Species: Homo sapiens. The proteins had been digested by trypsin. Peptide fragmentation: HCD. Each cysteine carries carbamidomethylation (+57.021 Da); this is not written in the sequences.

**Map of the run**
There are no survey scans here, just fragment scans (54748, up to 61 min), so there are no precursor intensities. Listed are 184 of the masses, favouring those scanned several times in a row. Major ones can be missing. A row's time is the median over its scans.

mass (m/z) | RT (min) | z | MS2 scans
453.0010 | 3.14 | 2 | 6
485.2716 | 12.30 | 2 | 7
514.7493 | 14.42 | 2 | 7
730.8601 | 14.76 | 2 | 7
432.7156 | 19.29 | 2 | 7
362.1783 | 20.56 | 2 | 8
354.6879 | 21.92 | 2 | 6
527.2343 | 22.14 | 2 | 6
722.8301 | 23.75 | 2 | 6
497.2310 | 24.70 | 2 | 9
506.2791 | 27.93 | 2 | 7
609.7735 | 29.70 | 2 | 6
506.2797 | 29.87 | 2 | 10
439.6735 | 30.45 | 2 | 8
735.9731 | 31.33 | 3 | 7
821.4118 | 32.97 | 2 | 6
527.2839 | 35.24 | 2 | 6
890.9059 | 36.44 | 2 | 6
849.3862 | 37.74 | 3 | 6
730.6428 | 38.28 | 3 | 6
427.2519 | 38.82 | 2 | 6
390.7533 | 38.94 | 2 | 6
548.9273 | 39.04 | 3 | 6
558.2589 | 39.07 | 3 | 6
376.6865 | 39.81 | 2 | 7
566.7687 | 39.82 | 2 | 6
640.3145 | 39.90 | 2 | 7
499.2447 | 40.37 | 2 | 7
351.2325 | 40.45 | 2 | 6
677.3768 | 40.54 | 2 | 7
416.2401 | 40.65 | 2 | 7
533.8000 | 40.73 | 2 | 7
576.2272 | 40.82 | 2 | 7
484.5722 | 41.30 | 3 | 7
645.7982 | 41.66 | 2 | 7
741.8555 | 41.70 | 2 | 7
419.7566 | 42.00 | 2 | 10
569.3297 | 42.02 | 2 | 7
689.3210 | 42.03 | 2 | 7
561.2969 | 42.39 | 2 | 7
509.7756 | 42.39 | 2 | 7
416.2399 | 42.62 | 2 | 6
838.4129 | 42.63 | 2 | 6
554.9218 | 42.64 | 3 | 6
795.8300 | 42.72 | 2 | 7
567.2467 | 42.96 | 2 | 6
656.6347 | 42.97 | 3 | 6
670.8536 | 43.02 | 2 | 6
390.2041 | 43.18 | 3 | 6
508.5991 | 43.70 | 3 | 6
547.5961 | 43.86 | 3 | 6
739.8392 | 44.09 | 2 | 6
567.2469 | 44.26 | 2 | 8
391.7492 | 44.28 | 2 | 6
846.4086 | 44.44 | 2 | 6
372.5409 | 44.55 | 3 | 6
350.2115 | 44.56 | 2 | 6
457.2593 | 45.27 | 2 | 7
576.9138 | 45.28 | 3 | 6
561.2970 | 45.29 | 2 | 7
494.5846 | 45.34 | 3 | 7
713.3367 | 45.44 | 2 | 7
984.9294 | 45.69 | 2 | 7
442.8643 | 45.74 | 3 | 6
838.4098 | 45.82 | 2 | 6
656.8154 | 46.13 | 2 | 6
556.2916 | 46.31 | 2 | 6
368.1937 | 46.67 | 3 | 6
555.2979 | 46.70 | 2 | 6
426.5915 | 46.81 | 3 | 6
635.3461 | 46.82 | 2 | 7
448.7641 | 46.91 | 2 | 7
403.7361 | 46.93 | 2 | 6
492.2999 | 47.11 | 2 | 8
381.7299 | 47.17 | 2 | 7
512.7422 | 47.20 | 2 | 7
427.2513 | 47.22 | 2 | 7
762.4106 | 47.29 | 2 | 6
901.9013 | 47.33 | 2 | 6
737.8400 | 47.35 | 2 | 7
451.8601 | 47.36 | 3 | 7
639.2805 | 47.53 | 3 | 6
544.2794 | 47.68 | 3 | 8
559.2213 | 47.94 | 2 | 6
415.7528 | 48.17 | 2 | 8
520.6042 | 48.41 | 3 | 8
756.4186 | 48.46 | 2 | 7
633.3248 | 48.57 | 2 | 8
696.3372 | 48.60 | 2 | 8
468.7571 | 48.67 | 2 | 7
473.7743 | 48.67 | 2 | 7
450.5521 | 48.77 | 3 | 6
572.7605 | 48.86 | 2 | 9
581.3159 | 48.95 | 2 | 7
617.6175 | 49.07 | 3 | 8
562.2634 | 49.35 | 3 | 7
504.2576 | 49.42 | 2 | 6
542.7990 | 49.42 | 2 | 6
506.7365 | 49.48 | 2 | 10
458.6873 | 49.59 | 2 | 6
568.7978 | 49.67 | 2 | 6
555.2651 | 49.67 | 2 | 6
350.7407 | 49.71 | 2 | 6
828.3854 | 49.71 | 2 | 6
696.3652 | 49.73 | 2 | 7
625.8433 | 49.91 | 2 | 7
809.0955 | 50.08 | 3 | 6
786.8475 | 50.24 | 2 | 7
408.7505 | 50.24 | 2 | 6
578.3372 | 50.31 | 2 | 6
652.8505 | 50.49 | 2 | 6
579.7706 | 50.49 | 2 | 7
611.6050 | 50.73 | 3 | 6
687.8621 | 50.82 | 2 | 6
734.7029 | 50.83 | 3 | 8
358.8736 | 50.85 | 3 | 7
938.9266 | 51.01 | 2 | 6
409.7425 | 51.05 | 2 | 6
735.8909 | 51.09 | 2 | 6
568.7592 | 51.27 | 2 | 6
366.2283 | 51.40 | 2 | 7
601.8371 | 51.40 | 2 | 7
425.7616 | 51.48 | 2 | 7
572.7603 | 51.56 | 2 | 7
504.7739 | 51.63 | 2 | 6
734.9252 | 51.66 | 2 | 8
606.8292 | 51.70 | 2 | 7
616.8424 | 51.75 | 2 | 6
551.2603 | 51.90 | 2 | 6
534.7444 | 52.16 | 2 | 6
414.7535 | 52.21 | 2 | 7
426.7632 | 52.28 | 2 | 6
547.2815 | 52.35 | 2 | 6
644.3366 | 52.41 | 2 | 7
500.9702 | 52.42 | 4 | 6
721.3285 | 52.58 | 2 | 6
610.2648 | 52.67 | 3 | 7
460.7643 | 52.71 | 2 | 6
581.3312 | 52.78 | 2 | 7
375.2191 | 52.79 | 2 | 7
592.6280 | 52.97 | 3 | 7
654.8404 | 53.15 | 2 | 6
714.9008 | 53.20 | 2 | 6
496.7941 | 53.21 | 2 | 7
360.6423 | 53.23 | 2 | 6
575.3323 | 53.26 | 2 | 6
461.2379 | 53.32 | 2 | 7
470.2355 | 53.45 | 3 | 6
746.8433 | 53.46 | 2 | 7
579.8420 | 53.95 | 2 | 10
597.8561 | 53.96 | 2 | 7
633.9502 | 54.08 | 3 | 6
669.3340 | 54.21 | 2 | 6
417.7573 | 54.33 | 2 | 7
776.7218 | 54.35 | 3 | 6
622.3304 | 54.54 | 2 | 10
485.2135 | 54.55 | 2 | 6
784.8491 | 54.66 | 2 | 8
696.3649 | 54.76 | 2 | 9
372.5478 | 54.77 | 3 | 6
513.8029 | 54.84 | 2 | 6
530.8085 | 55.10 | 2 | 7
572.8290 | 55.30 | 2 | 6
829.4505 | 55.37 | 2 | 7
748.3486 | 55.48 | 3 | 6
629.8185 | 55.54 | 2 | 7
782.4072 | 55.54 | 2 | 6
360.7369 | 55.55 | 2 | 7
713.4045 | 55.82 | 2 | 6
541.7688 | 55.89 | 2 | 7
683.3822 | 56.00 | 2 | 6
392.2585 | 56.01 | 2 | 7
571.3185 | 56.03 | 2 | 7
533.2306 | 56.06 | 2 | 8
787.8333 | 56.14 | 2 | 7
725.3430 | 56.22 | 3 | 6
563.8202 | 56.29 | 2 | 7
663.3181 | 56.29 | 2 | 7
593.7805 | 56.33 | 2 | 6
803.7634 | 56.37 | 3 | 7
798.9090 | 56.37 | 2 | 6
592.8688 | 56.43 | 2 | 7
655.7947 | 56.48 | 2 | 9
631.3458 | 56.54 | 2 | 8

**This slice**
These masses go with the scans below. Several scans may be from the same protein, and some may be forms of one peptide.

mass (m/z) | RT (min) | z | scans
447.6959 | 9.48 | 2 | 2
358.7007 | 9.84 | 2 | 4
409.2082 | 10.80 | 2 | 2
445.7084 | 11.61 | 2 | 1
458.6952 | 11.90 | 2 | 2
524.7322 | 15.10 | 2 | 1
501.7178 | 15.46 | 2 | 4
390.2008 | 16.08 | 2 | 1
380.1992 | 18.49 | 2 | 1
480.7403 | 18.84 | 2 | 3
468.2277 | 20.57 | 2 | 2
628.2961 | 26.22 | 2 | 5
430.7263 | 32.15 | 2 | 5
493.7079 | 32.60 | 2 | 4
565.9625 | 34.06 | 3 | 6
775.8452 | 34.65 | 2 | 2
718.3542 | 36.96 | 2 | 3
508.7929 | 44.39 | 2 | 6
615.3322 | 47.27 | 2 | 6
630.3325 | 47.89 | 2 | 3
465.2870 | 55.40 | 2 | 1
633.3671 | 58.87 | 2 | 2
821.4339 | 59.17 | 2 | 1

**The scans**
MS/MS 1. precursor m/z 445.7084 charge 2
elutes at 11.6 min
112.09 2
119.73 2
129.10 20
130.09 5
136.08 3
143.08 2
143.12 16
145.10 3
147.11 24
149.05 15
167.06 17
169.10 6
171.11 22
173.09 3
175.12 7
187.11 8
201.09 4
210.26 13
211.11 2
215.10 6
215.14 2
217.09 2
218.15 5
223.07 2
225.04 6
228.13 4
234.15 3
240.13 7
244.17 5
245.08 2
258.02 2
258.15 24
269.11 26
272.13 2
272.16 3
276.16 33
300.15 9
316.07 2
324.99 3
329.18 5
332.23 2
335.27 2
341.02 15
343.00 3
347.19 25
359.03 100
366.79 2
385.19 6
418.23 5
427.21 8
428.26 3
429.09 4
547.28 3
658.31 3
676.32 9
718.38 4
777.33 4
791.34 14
Plausible peptides: {"VDEEAEAK": "99%"}
Fragment annotation: 129.10 y1-H2O; 130.09 y1-NH3; 147.11 y1; 187.11 a2; 215.10 b2; 218.15 y2; 272.13 internal AEA; 329.18 y3-H2O; 347.19 y3; 418.23 y4; 547.28 y5; 658.31 y6-H2O; 676.32 y6; 791.34 y7

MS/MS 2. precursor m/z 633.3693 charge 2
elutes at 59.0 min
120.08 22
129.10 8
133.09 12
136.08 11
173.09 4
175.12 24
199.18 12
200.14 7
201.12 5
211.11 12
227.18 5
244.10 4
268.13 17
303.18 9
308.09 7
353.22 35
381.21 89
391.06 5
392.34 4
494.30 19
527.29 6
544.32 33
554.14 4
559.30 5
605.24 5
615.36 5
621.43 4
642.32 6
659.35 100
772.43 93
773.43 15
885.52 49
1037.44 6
Plausible peptides: {"ID[Dehydrated]GLLIDQIQR": "90%"}
Fragment annotation: 175.12 y1; 199.18 internal LL-CO; 211.11 b2; 227.18 internal LL; 268.13 b3; 303.18 y2; 353.22 a4; 381.21 b4; 494.30 b5; 527.29 y4-NH3; 544.32 y4; 642.32 y5-NH3; 659.35 y5; 772.43 y6; 885.52 y7

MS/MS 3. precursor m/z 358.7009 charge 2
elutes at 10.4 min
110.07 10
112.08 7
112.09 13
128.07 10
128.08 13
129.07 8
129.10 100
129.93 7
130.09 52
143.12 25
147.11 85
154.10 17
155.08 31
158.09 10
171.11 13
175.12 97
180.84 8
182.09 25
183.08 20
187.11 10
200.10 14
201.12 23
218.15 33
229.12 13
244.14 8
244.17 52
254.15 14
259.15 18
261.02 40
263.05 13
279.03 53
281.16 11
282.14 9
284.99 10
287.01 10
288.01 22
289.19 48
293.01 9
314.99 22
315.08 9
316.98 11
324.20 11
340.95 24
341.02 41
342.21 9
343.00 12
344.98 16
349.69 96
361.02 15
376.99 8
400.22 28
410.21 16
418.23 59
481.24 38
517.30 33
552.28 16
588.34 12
Plausible peptides: {"QAVEAAK": "99%"}
Fragment annotation: 129.10 y1-H2O; 130.09 y1-NH3; 143.12 internal AV-CO; 147.11 y1; 171.11 internal AV; 182.09 b2-H2O; 183.08 b2-NH3; 200.10 b2; 201.12 y2-NH3; 218.15 y2; 229.12 internal VE; 259.15 y5^2+; 281.16 b3-H2O; 282.14 b3-NH3; 289.19 y3; 349.69 precursor-H2O^2+; 400.22 y4-H2O; 410.21 b4-H2O; 418.23 y4; 481.24 b5-H2O; 517.30 y5; 552.28 b6-H2O; 588.34 y6

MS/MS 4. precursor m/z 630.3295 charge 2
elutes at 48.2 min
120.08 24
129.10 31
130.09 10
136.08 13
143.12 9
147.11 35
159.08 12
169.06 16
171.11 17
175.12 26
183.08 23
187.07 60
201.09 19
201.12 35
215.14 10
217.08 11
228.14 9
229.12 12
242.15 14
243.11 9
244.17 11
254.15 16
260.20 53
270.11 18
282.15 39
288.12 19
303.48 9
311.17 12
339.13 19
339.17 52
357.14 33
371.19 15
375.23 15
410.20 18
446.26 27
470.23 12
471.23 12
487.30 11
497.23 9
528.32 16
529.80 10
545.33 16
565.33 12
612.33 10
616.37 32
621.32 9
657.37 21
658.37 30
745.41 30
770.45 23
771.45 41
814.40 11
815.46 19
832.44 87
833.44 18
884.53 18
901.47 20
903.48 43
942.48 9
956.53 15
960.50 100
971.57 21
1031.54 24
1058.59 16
Plausible peptides: {"EGLGASEAVADIK": "99%"}
Fragment annotation: 129.10 y1-H2O; 130.09 y1-NH3; 143.12 internal GL-CO; 147.11 y1; 159.08 a2; 169.06 b2-H2O; 171.11 internal GL; 183.08 internal EA-H2O; 187.07 b2; 201.09 internal EA; 201.12 internal DI-CO; 217.08 internal SE; 228.14 internal GLG; 229.12 internal DI; 242.15 internal LGA; 260.20 y2; 270.11 internal ASE-H2O; 282.15 b3-H2O; 288.12 internal ASE; 339.17 b4-H2O; 371.19 internal EAVA; 375.23 y3; 410.20 b5-H2O; 446.26 y4; 497.23 b6-H2O; 545.33 y5; 616.37 y6; 621.32 precursor-H2O^2+; 745.41 y7; 814.40 b9; 832.44 y8; 903.48 y9; 942.48 y10-H2O; 960.50 y10

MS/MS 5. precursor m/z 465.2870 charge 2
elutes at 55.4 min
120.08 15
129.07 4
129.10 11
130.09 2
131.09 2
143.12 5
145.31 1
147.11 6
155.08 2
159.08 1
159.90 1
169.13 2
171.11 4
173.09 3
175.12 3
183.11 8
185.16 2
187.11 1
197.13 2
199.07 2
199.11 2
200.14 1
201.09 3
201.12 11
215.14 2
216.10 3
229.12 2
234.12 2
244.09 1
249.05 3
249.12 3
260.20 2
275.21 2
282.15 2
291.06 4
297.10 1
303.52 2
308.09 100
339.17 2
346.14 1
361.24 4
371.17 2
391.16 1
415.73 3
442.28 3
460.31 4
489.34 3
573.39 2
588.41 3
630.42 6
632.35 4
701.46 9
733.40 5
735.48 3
Plausible peptides: {"EVAGLVTLK": "99%"}
Fragment annotation: 129.10 y1-H2O; 130.09 y1-NH3; 147.11 y1; 201.12 a2; 229.12 b2; 260.20 y2; 282.15 b3-H2O; 339.17 b4-H2O; 361.24 y3; 460.31 y4; 630.42 y6; 701.46 y7

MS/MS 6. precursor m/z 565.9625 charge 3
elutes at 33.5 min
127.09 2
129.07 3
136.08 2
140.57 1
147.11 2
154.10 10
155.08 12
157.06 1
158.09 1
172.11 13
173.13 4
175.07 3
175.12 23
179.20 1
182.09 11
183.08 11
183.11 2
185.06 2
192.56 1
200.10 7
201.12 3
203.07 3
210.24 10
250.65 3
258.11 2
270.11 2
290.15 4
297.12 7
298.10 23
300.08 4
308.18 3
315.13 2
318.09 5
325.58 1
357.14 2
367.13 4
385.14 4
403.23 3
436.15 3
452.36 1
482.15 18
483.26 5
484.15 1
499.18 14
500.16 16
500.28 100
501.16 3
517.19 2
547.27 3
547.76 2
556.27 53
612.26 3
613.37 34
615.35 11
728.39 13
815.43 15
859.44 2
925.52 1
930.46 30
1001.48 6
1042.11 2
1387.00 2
Plausible peptides: {"VPNGAKQADSDIPLDR": "99%"}
Fragment annotation: 129.07 internal GA; 158.09 y1-NH3; 172.11 internal QA-CO; 175.07 internal DS-CO; 175.12 y1; 185.06 internal DS-H2O; 200.10 internal QA; 203.07 internal DS; 250.65 y4^2+; 290.15 y2; 300.08 internal DSD-H2O; 315.13 internal QAD; 318.09 internal DSD; 403.23 y3; 483.26 y4-NH3; 500.28 y4; 556.27 y10-H2O^2+; 613.37 y5; 728.39 y6; 815.43 y7; 930.46 y8; 1001.48 y9

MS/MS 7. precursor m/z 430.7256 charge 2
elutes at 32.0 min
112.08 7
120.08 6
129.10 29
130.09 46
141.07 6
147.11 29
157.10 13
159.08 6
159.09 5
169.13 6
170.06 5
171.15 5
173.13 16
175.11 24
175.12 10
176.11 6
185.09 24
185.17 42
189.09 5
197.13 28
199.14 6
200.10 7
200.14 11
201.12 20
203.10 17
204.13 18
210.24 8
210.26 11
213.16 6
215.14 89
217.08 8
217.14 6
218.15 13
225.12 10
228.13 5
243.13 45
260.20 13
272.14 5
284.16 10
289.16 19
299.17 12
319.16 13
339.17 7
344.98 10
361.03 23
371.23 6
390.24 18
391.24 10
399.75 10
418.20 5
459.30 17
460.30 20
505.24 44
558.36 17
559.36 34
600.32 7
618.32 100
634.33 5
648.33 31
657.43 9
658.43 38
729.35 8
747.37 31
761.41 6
Plausible peptides: {"LELSENR": "90%"}
Fragment annotation: 175.12 y1; 215.14 a2; 225.12 b2-H2O; 243.13 b2; 272.14 y2-NH3; 289.16 y2; 418.20 y3; 505.24 y4; 600.32 y5-H2O; 618.32 y5; 729.35 y6-H2O; 747.37 y6

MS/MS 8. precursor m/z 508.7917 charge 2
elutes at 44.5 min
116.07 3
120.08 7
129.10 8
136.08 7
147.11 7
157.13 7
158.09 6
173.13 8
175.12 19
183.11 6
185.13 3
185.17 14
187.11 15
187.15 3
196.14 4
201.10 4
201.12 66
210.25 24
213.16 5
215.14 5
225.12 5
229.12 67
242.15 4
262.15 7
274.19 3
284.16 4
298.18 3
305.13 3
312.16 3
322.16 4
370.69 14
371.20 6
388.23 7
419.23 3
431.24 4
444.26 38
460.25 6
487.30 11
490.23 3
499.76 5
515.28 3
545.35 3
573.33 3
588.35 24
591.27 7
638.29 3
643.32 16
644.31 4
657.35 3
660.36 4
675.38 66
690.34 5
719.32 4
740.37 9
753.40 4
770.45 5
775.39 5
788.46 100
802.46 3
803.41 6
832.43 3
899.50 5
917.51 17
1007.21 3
Plausible peptides: {"VELSTVNVR": "99%"}
Fragment annotation: 158.09 y1-NH3; 175.12 y1; 201.12 a2; 229.12 b2; 274.19 y2; 371.20 y3-NH3; 388.23 y3; 487.30 y4; 588.35 y5; 675.38 y6; 770.45 y7-H2O; 788.46 y7; 899.50 y8-H2O; 917.51 y8

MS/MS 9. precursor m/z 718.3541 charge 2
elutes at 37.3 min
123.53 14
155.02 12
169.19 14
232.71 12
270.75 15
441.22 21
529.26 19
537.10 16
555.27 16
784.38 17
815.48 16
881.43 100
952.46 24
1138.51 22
Plausible peptides: {"SPLGEAPPGTPPCR": "90%"}
Fragment annotation: 441.22 y8^2+; 529.26 y4; 555.27 b6; 784.38 y7; 881.43 y8; 952.46 y9; 1138.51 y11

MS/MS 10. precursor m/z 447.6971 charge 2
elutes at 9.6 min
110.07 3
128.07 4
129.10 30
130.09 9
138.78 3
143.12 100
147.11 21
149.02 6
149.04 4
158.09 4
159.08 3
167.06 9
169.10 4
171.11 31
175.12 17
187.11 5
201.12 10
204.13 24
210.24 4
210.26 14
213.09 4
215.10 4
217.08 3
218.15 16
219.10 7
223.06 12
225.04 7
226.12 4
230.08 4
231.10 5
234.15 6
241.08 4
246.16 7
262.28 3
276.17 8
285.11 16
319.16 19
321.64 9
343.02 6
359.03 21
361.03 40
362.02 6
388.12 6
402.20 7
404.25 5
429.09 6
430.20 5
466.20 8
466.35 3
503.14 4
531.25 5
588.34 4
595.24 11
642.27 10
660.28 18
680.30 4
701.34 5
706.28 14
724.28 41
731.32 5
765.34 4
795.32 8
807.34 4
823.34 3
Plausible peptides: {"AVEEM[Oxidation]N[Deamidated]GK": "99%"}
Fragment annotation: 129.10 y1-H2O; 130.09 y1-NH3; 143.12 a2; 147.11 y1; 171.11 b2; 187.11 y2-NH3; 204.13 y2; 319.16 y3; 402.20 y4-CH4SO; 466.20 y4; 531.25 y5-CH4SO; 595.24 y5; 660.28 y6-CH4SO; 706.28 y6-H2O; 724.28 y6

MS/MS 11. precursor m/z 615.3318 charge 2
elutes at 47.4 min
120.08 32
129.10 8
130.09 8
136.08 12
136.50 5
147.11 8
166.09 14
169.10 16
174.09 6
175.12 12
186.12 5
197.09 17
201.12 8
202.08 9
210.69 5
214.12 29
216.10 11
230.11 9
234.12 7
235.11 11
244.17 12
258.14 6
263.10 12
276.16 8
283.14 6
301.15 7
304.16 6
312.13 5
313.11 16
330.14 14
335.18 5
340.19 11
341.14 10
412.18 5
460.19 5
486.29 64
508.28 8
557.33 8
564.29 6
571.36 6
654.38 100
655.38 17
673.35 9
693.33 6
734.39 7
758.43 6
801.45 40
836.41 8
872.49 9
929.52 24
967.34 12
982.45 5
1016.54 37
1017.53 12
Plausible peptides: {"VNSGAFPAPIEK": "99%"}
Fragment annotation: 120.08 imm. F; 129.10 y1-H2O; 130.09 y1-NH3; 147.11 y1; 169.10 internal PA; 174.09 internal NS-CO; 186.12 a2; 197.09 b2-NH3; 202.08 internal NS; 214.12 b2; 216.10 internal SGA; 258.14 y2-H2O; 276.16 y2; 283.14 b3-H2O; 301.15 b3; 330.14 internal NSGA; 340.19 internal PIE; 341.14 b4-NH3; 412.18 b5-NH3; 486.29 y4; 508.28 internal PAPIE; 557.33 y5; 654.38 y6; 801.45 y7; 872.49 y8; 929.52 y9; 1016.54 y10

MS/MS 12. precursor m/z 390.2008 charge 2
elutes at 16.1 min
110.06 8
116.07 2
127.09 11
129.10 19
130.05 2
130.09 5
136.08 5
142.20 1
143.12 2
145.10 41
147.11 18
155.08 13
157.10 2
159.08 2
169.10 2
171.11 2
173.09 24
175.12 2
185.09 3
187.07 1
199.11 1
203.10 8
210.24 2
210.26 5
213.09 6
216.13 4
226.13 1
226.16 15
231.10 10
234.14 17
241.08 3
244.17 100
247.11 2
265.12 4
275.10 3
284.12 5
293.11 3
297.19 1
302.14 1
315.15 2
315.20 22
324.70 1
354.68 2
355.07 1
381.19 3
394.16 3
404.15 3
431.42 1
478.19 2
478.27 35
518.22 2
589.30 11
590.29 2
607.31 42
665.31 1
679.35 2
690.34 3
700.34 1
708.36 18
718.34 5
Plausible peptides: {"ATEYAPK": "99%"}
Fragment annotation: 129.10 y1-H2O; 130.09 y1-NH3; 136.08 imm. Y; 145.10 a2; 147.11 y1; 155.08 b2-H2O; 169.10 internal AP; 173.09 b2; 203.10 internal TE-CO; 213.09 internal TE-H2O; 226.16 y2-H2O; 231.10 internal TE; 244.17 y2; 265.12 internal EY-CO; 275.10 internal EY-H2O; 284.12 b3-H2O; 293.11 internal EY; 297.19 y3-H2O; 302.14 b3; 315.20 y3; 354.68 y6^2+; 394.16 internal TEY; 478.27 y4; 518.22 b5-H2O; 589.30 y5-H2O; 607.31 y5; 690.34 y6-H2O; 708.36 y6

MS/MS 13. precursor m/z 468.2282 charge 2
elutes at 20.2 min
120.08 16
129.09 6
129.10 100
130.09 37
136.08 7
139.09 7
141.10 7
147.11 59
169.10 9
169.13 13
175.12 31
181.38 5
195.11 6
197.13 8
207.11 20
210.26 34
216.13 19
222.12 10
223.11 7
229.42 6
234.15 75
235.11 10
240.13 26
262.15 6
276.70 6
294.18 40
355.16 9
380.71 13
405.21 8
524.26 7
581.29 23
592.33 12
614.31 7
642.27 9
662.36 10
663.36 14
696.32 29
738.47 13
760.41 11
Plausible peptides: {"[Gln->pyro-Glu]-QKDGTEFK": "99%"}
Fragment annotation: 120.08 imm. F; 129.10 y1-H2O; 130.09 y1-NH3; 147.11 y1; 222.12 b2-H2O; 223.11 b2-NH3; 240.13 b2; 294.18 y2; 355.16 b3; 405.21 y3-H2O; 524.26 y4; 581.29 y5; 642.27 b6; 696.32 y6

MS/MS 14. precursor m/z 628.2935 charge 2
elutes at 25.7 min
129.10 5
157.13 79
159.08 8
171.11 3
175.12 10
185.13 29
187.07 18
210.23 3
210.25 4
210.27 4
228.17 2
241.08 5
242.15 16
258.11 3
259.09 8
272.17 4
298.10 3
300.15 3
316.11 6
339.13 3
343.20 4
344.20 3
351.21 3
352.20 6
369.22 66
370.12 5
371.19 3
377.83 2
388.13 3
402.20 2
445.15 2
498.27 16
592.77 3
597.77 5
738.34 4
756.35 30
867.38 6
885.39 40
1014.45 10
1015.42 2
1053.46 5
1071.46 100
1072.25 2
Plausible peptides: {"ALGEEEEEPPR": "99%"}
Fragment annotation: 157.13 a2; 159.08 internal GE-CO; 171.11 internal LG; 175.12 y1; 185.13 b2; 187.07 internal GE; 241.08 internal EE-H2O; 242.15 b3; 259.09 internal EE; 272.17 y2; 298.10 internal GEE-H2O; 300.15 internal LGE; 316.11 internal GEE; 343.20 a4; 351.21 y3-H2O; 352.20 y3-NH3; 369.22 y3; 370.12 internal EEE-H2O; 371.19 b4; 388.13 internal EEE; 498.27 y4; 592.77 y10^2+; 738.34 y6-H2O; 756.35 y6; 867.38 y7-H2O; 885.39 y7; 1014.45 y8; 1053.46 y9-H2O; 1071.46 y9

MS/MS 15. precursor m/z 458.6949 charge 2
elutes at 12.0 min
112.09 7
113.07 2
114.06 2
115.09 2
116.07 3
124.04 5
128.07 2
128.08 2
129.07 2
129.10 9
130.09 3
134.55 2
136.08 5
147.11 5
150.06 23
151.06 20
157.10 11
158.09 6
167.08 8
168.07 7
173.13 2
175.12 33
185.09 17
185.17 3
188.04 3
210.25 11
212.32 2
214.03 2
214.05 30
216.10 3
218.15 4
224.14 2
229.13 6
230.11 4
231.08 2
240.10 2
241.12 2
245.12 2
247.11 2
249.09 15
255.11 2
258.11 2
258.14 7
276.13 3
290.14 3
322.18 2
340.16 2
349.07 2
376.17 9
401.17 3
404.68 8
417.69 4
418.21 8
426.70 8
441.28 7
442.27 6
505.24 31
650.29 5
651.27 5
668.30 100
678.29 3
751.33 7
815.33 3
Plausible peptides: {"TM[Oxidation]YSQDR": "99%"}
Fragment annotation: 112.09 imm. R-NH3; 136.08 imm. Y; 158.09 y1-NH3; 175.12 y1; 185.09 b2-CH4SO; 216.10 internal SQ; 231.08 b2-H2O; 249.09 b2; 290.14 y2; 401.17 y3-NH3; 418.21 y3; 426.70 precursor-CH4SO^2+; 505.24 y4; 650.29 y5-H2O; 651.27 y5-NH3; 668.30 y5; 751.33 y6-CH4SO; 815.33 y6

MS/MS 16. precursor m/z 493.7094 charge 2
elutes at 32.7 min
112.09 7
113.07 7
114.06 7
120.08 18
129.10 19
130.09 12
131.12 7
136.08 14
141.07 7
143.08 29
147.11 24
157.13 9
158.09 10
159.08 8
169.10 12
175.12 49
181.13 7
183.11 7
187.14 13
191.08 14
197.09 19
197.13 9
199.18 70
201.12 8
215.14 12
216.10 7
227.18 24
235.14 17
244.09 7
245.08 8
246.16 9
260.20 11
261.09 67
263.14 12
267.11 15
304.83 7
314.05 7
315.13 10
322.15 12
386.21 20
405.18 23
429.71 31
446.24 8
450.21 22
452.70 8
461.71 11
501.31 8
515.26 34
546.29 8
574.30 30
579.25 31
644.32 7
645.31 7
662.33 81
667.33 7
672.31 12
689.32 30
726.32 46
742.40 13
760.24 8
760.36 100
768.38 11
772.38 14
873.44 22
Plausible peptides: {"[Acetyl]-AM[Oxidation]FEQM[Oxidation]R": "99%"}
Fragment annotation: 112.09 imm. R-NH3; 114.06 b1; 120.08 imm. F; 158.09 y1-NH3; 175.12 y1; 197.09 b2-CH4SO; 261.09 b2; 322.15 y2; 386.21 y3-CH4SO; 450.21 y3; 461.71 precursor-CH4SO^2+; 515.26 y4-CH4SO; 579.25 y4; 662.33 y5-CH4SO; 726.32 y5

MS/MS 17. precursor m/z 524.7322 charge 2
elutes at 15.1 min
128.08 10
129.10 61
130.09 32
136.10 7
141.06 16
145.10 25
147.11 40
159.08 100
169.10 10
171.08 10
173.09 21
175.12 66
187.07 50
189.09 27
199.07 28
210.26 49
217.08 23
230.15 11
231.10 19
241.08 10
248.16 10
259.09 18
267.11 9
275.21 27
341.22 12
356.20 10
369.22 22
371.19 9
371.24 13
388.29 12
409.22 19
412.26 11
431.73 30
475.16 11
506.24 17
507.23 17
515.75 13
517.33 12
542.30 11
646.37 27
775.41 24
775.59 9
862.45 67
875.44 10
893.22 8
Plausible peptides: unidentified

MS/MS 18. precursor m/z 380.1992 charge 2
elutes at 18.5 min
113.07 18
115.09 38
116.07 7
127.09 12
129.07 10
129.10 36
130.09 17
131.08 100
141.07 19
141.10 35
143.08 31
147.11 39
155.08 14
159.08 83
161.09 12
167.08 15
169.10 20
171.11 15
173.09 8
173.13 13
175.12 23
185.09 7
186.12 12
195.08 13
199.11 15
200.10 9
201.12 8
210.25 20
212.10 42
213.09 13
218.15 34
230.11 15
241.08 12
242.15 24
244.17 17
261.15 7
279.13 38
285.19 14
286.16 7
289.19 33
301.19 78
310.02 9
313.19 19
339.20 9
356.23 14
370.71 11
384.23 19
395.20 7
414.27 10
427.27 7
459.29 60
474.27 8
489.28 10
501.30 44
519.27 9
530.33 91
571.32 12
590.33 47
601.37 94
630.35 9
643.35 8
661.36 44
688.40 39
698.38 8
Plausible peptides: {"EESLGPK": "99%"}
Fragment annotation: 129.10 y1-H2O; 130.09 y1-NH3; 147.11 y1; 241.08 b2-H2O; 242.15 y5-H2O^2+; 244.17 y2; 301.19 y3; 414.27 y4; 501.30 y5; 630.35 y6
Probable second peptide in the scan: ASAAGLAAK, 2+, precursor 380.22. Ions: 159.08 b2; 218.15 y2; 230.11 b3; 289.19 y3; 459.29 y5; 530.33 y6; 601.37 y7; 688.40 y8

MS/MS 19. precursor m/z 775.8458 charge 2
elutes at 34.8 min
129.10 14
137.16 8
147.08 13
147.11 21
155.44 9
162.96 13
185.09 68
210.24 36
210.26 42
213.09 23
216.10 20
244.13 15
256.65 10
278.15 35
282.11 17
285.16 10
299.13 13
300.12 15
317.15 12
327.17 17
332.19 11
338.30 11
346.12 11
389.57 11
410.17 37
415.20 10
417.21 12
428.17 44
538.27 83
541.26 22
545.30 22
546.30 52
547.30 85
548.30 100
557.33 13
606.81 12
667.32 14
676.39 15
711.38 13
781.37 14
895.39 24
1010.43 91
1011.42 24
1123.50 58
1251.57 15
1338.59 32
Plausible peptides: {"DPSQIDNNEPYMK": "99%"}
Fragment annotation: 129.10 y1-H2O; 147.11 y1; 185.09 a2; 213.09 b2; 216.10 internal SQ; 278.15 y2; 282.11 b3-H2O; 300.12 b3; 410.17 b4-H2O; 428.17 b4; 538.27 y4; 541.26 b5; 667.32 y5; 781.37 y6; 895.39 y7; 1010.43 y8; 1123.50 y9; 1251.57 y10; 1338.59 y11

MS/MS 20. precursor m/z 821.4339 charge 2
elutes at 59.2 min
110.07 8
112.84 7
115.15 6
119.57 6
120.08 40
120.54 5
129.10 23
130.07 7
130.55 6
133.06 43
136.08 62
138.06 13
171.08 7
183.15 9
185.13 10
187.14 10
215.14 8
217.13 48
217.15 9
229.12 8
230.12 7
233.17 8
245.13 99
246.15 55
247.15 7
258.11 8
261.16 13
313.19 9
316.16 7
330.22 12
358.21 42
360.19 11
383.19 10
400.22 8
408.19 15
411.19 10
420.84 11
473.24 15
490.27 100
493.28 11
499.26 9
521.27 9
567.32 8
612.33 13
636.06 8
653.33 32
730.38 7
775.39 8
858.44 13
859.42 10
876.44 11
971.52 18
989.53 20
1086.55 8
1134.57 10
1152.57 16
Plausible peptides: {"LAQEGIYTLYPFIN": "99%"}
Fragment annotation: 120.08 imm. F; 133.06 y1; 136.08 imm. Y; 185.13 b2; 187.14 internal TL-CO; 215.14 internal TL; 217.13 internal PF-CO; 229.12 y2-NH3; 233.17 internal FI-CO; 245.13 internal PF; 246.15 y2; 258.11 internal QE; 261.16 internal FI; 313.19 b3; 358.21 internal PFI; 408.19 internal YPF; 473.24 y4-NH3; 490.27 y4; 499.26 b5; 521.27 internal LYPF; 612.33 b6; 653.33 y5; 775.39 b7; 858.44 b8-H2O; 859.42 b8-NH3; 876.44 b8; 971.52 b9-H2O; 989.53 b9; 1134.57 b10-H2O

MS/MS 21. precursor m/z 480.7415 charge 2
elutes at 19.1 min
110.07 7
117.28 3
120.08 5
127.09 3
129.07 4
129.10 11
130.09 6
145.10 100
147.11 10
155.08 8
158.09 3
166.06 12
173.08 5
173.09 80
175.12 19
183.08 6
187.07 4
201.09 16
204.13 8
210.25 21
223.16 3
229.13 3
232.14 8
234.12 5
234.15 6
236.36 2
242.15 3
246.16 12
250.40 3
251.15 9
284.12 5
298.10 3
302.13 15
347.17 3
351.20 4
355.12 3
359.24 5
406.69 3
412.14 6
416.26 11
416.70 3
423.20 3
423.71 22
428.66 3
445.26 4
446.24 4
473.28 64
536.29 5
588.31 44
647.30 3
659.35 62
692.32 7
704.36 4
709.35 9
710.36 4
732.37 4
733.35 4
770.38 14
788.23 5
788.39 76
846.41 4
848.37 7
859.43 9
Plausible peptides: {"TAEADGGLAR": "99%"}
Fragment annotation: 145.10 a2; 155.08 b2-H2O; 158.09 y1-NH3; 173.09 b2; 175.12 y1; 183.08 internal AE-H2O; 187.07 internal AD; 201.09 internal AE; 229.13 y2-NH3; 242.15 internal GLA; 246.16 y2; 284.12 b3-H2O; 302.13 b3; 359.24 y3; 416.26 y4; 473.28 y5; 588.31 y6; 659.35 y7; 770.38 y8-H2O; 788.39 y8; 859.43 y9

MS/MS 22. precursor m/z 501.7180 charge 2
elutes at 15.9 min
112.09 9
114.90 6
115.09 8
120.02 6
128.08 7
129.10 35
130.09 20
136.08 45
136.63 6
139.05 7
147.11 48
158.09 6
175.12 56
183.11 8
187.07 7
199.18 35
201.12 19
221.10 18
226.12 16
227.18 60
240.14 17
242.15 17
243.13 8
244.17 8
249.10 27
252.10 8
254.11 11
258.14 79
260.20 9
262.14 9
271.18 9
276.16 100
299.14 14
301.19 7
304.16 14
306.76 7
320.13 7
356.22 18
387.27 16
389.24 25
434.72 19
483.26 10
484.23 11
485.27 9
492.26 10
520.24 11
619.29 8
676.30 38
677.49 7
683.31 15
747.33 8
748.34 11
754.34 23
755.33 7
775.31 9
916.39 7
Plausible peptides: {"[Gln->pyro-Glu]-QHAYSEER": "99%"}
Fragment annotation: 112.09 imm. R-NH3; 136.08 imm. Y; 158.09 y1-NH3; 175.12 y1; 221.10 a2; 249.10 b2; 304.16 y2; 320.13 b3; 520.24 y4; 683.31 y5; 754.34 y6

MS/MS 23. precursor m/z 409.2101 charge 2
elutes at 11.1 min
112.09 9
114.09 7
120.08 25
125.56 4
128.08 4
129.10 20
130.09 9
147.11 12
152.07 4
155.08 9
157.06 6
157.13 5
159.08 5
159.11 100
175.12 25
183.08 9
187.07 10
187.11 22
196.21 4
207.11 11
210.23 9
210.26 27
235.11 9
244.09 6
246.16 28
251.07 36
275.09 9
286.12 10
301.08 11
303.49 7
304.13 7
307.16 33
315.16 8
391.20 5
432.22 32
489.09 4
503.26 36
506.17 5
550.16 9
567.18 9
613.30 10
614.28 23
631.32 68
Plausible peptides: {"SVQAGEAR": "90%"}
Fragment annotation: 112.09 imm. R-NH3; 159.08 internal GE-CO; 159.11 a2; 175.12 y1; 187.07 internal GE; 187.11 b2; 246.16 y2; 307.16 y6-H2O^2+; 315.16 b3; 432.22 y4; 503.26 y5; 631.32 y6

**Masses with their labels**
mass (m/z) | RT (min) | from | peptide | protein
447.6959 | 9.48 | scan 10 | AVEEM[Oxidation]N[Deamidated]GK | PABPC4
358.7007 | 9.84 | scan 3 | QAVEAAK | MRPS22
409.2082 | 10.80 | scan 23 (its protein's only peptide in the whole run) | SVQAGEAR | GYG2 (rests on one peptide)
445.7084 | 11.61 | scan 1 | VDEEAEAK | TSR1
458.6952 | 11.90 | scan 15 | TM[Oxidation]YSQDR | MRPS22
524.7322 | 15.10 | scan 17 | not assigned | -
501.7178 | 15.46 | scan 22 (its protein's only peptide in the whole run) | [Gln->pyro-Glu]-QHAYSEER | RIOK3 (rests on one peptide)
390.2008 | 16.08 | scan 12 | ATEYAPK | MRPS31
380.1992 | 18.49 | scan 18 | EESLGPK | EXOSC7
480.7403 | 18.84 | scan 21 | TAEADGGLAR | NOA1
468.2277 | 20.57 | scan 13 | [Gln->pyro-Glu]-QKDGTEFK | MRPL58
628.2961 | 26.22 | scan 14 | ALGEEEEEPPR | ZNF428
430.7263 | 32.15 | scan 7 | LELSENR | ANP32B
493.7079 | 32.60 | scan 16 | [Acetyl]-AM[Oxidation]FEQM[Oxidation]R | EIF3K
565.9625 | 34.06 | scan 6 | VPNGAKQADSDIPLDR | MRPL58
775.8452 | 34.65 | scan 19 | DPSQIDNNEPYMK | EIF3I
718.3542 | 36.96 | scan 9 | SPLGEAPPGTPPCR | ZNF428
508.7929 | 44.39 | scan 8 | VELSTVNVR | MRPS31
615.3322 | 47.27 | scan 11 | VNSGAFPAPIEK | -
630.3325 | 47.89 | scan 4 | EGLGASEAVADIK | NOA1
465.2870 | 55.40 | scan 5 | EVAGLVTLK | MRPL11
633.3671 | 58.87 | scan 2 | ID[Dehydrated]GLLIDQIQR | MRPS22
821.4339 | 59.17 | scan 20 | LAQEGIYTLYPFIN | NSUN2

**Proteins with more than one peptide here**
- Scans 2, 3 and 15: 3 peptides of Small ribosomal subunit protein mS22 (MRPS22, P82650). These scans cover residues 117-123, 217-223 and 281-291 of its 360 residues.
- Scans 4 and 21: 2 peptides of Nitric oxide-associated protein 1 (NOA1, Q8NC60). These scans cover residues 167-176 and 612-624 of its 698 residues.
- Scans 6 and 13: 2 peptides of Large ribosomal subunit protein mL62 (MRPL58, Q14197). These scans cover residues 33-40 and 61-76 of its 206 residues.
- Scans 8 and 12: 2 peptides of Small ribosomal subunit protein mS31 (MRPS31, Q92665). These scans cover residues 108-116 and 139-145 of its 395 residues.
- Scans 9 and 14: 2 peptides of Zinc finger protein 428 (ZNF428, Q96B54). These scans cover residues 99-112 and 130-140 of its 188 residues.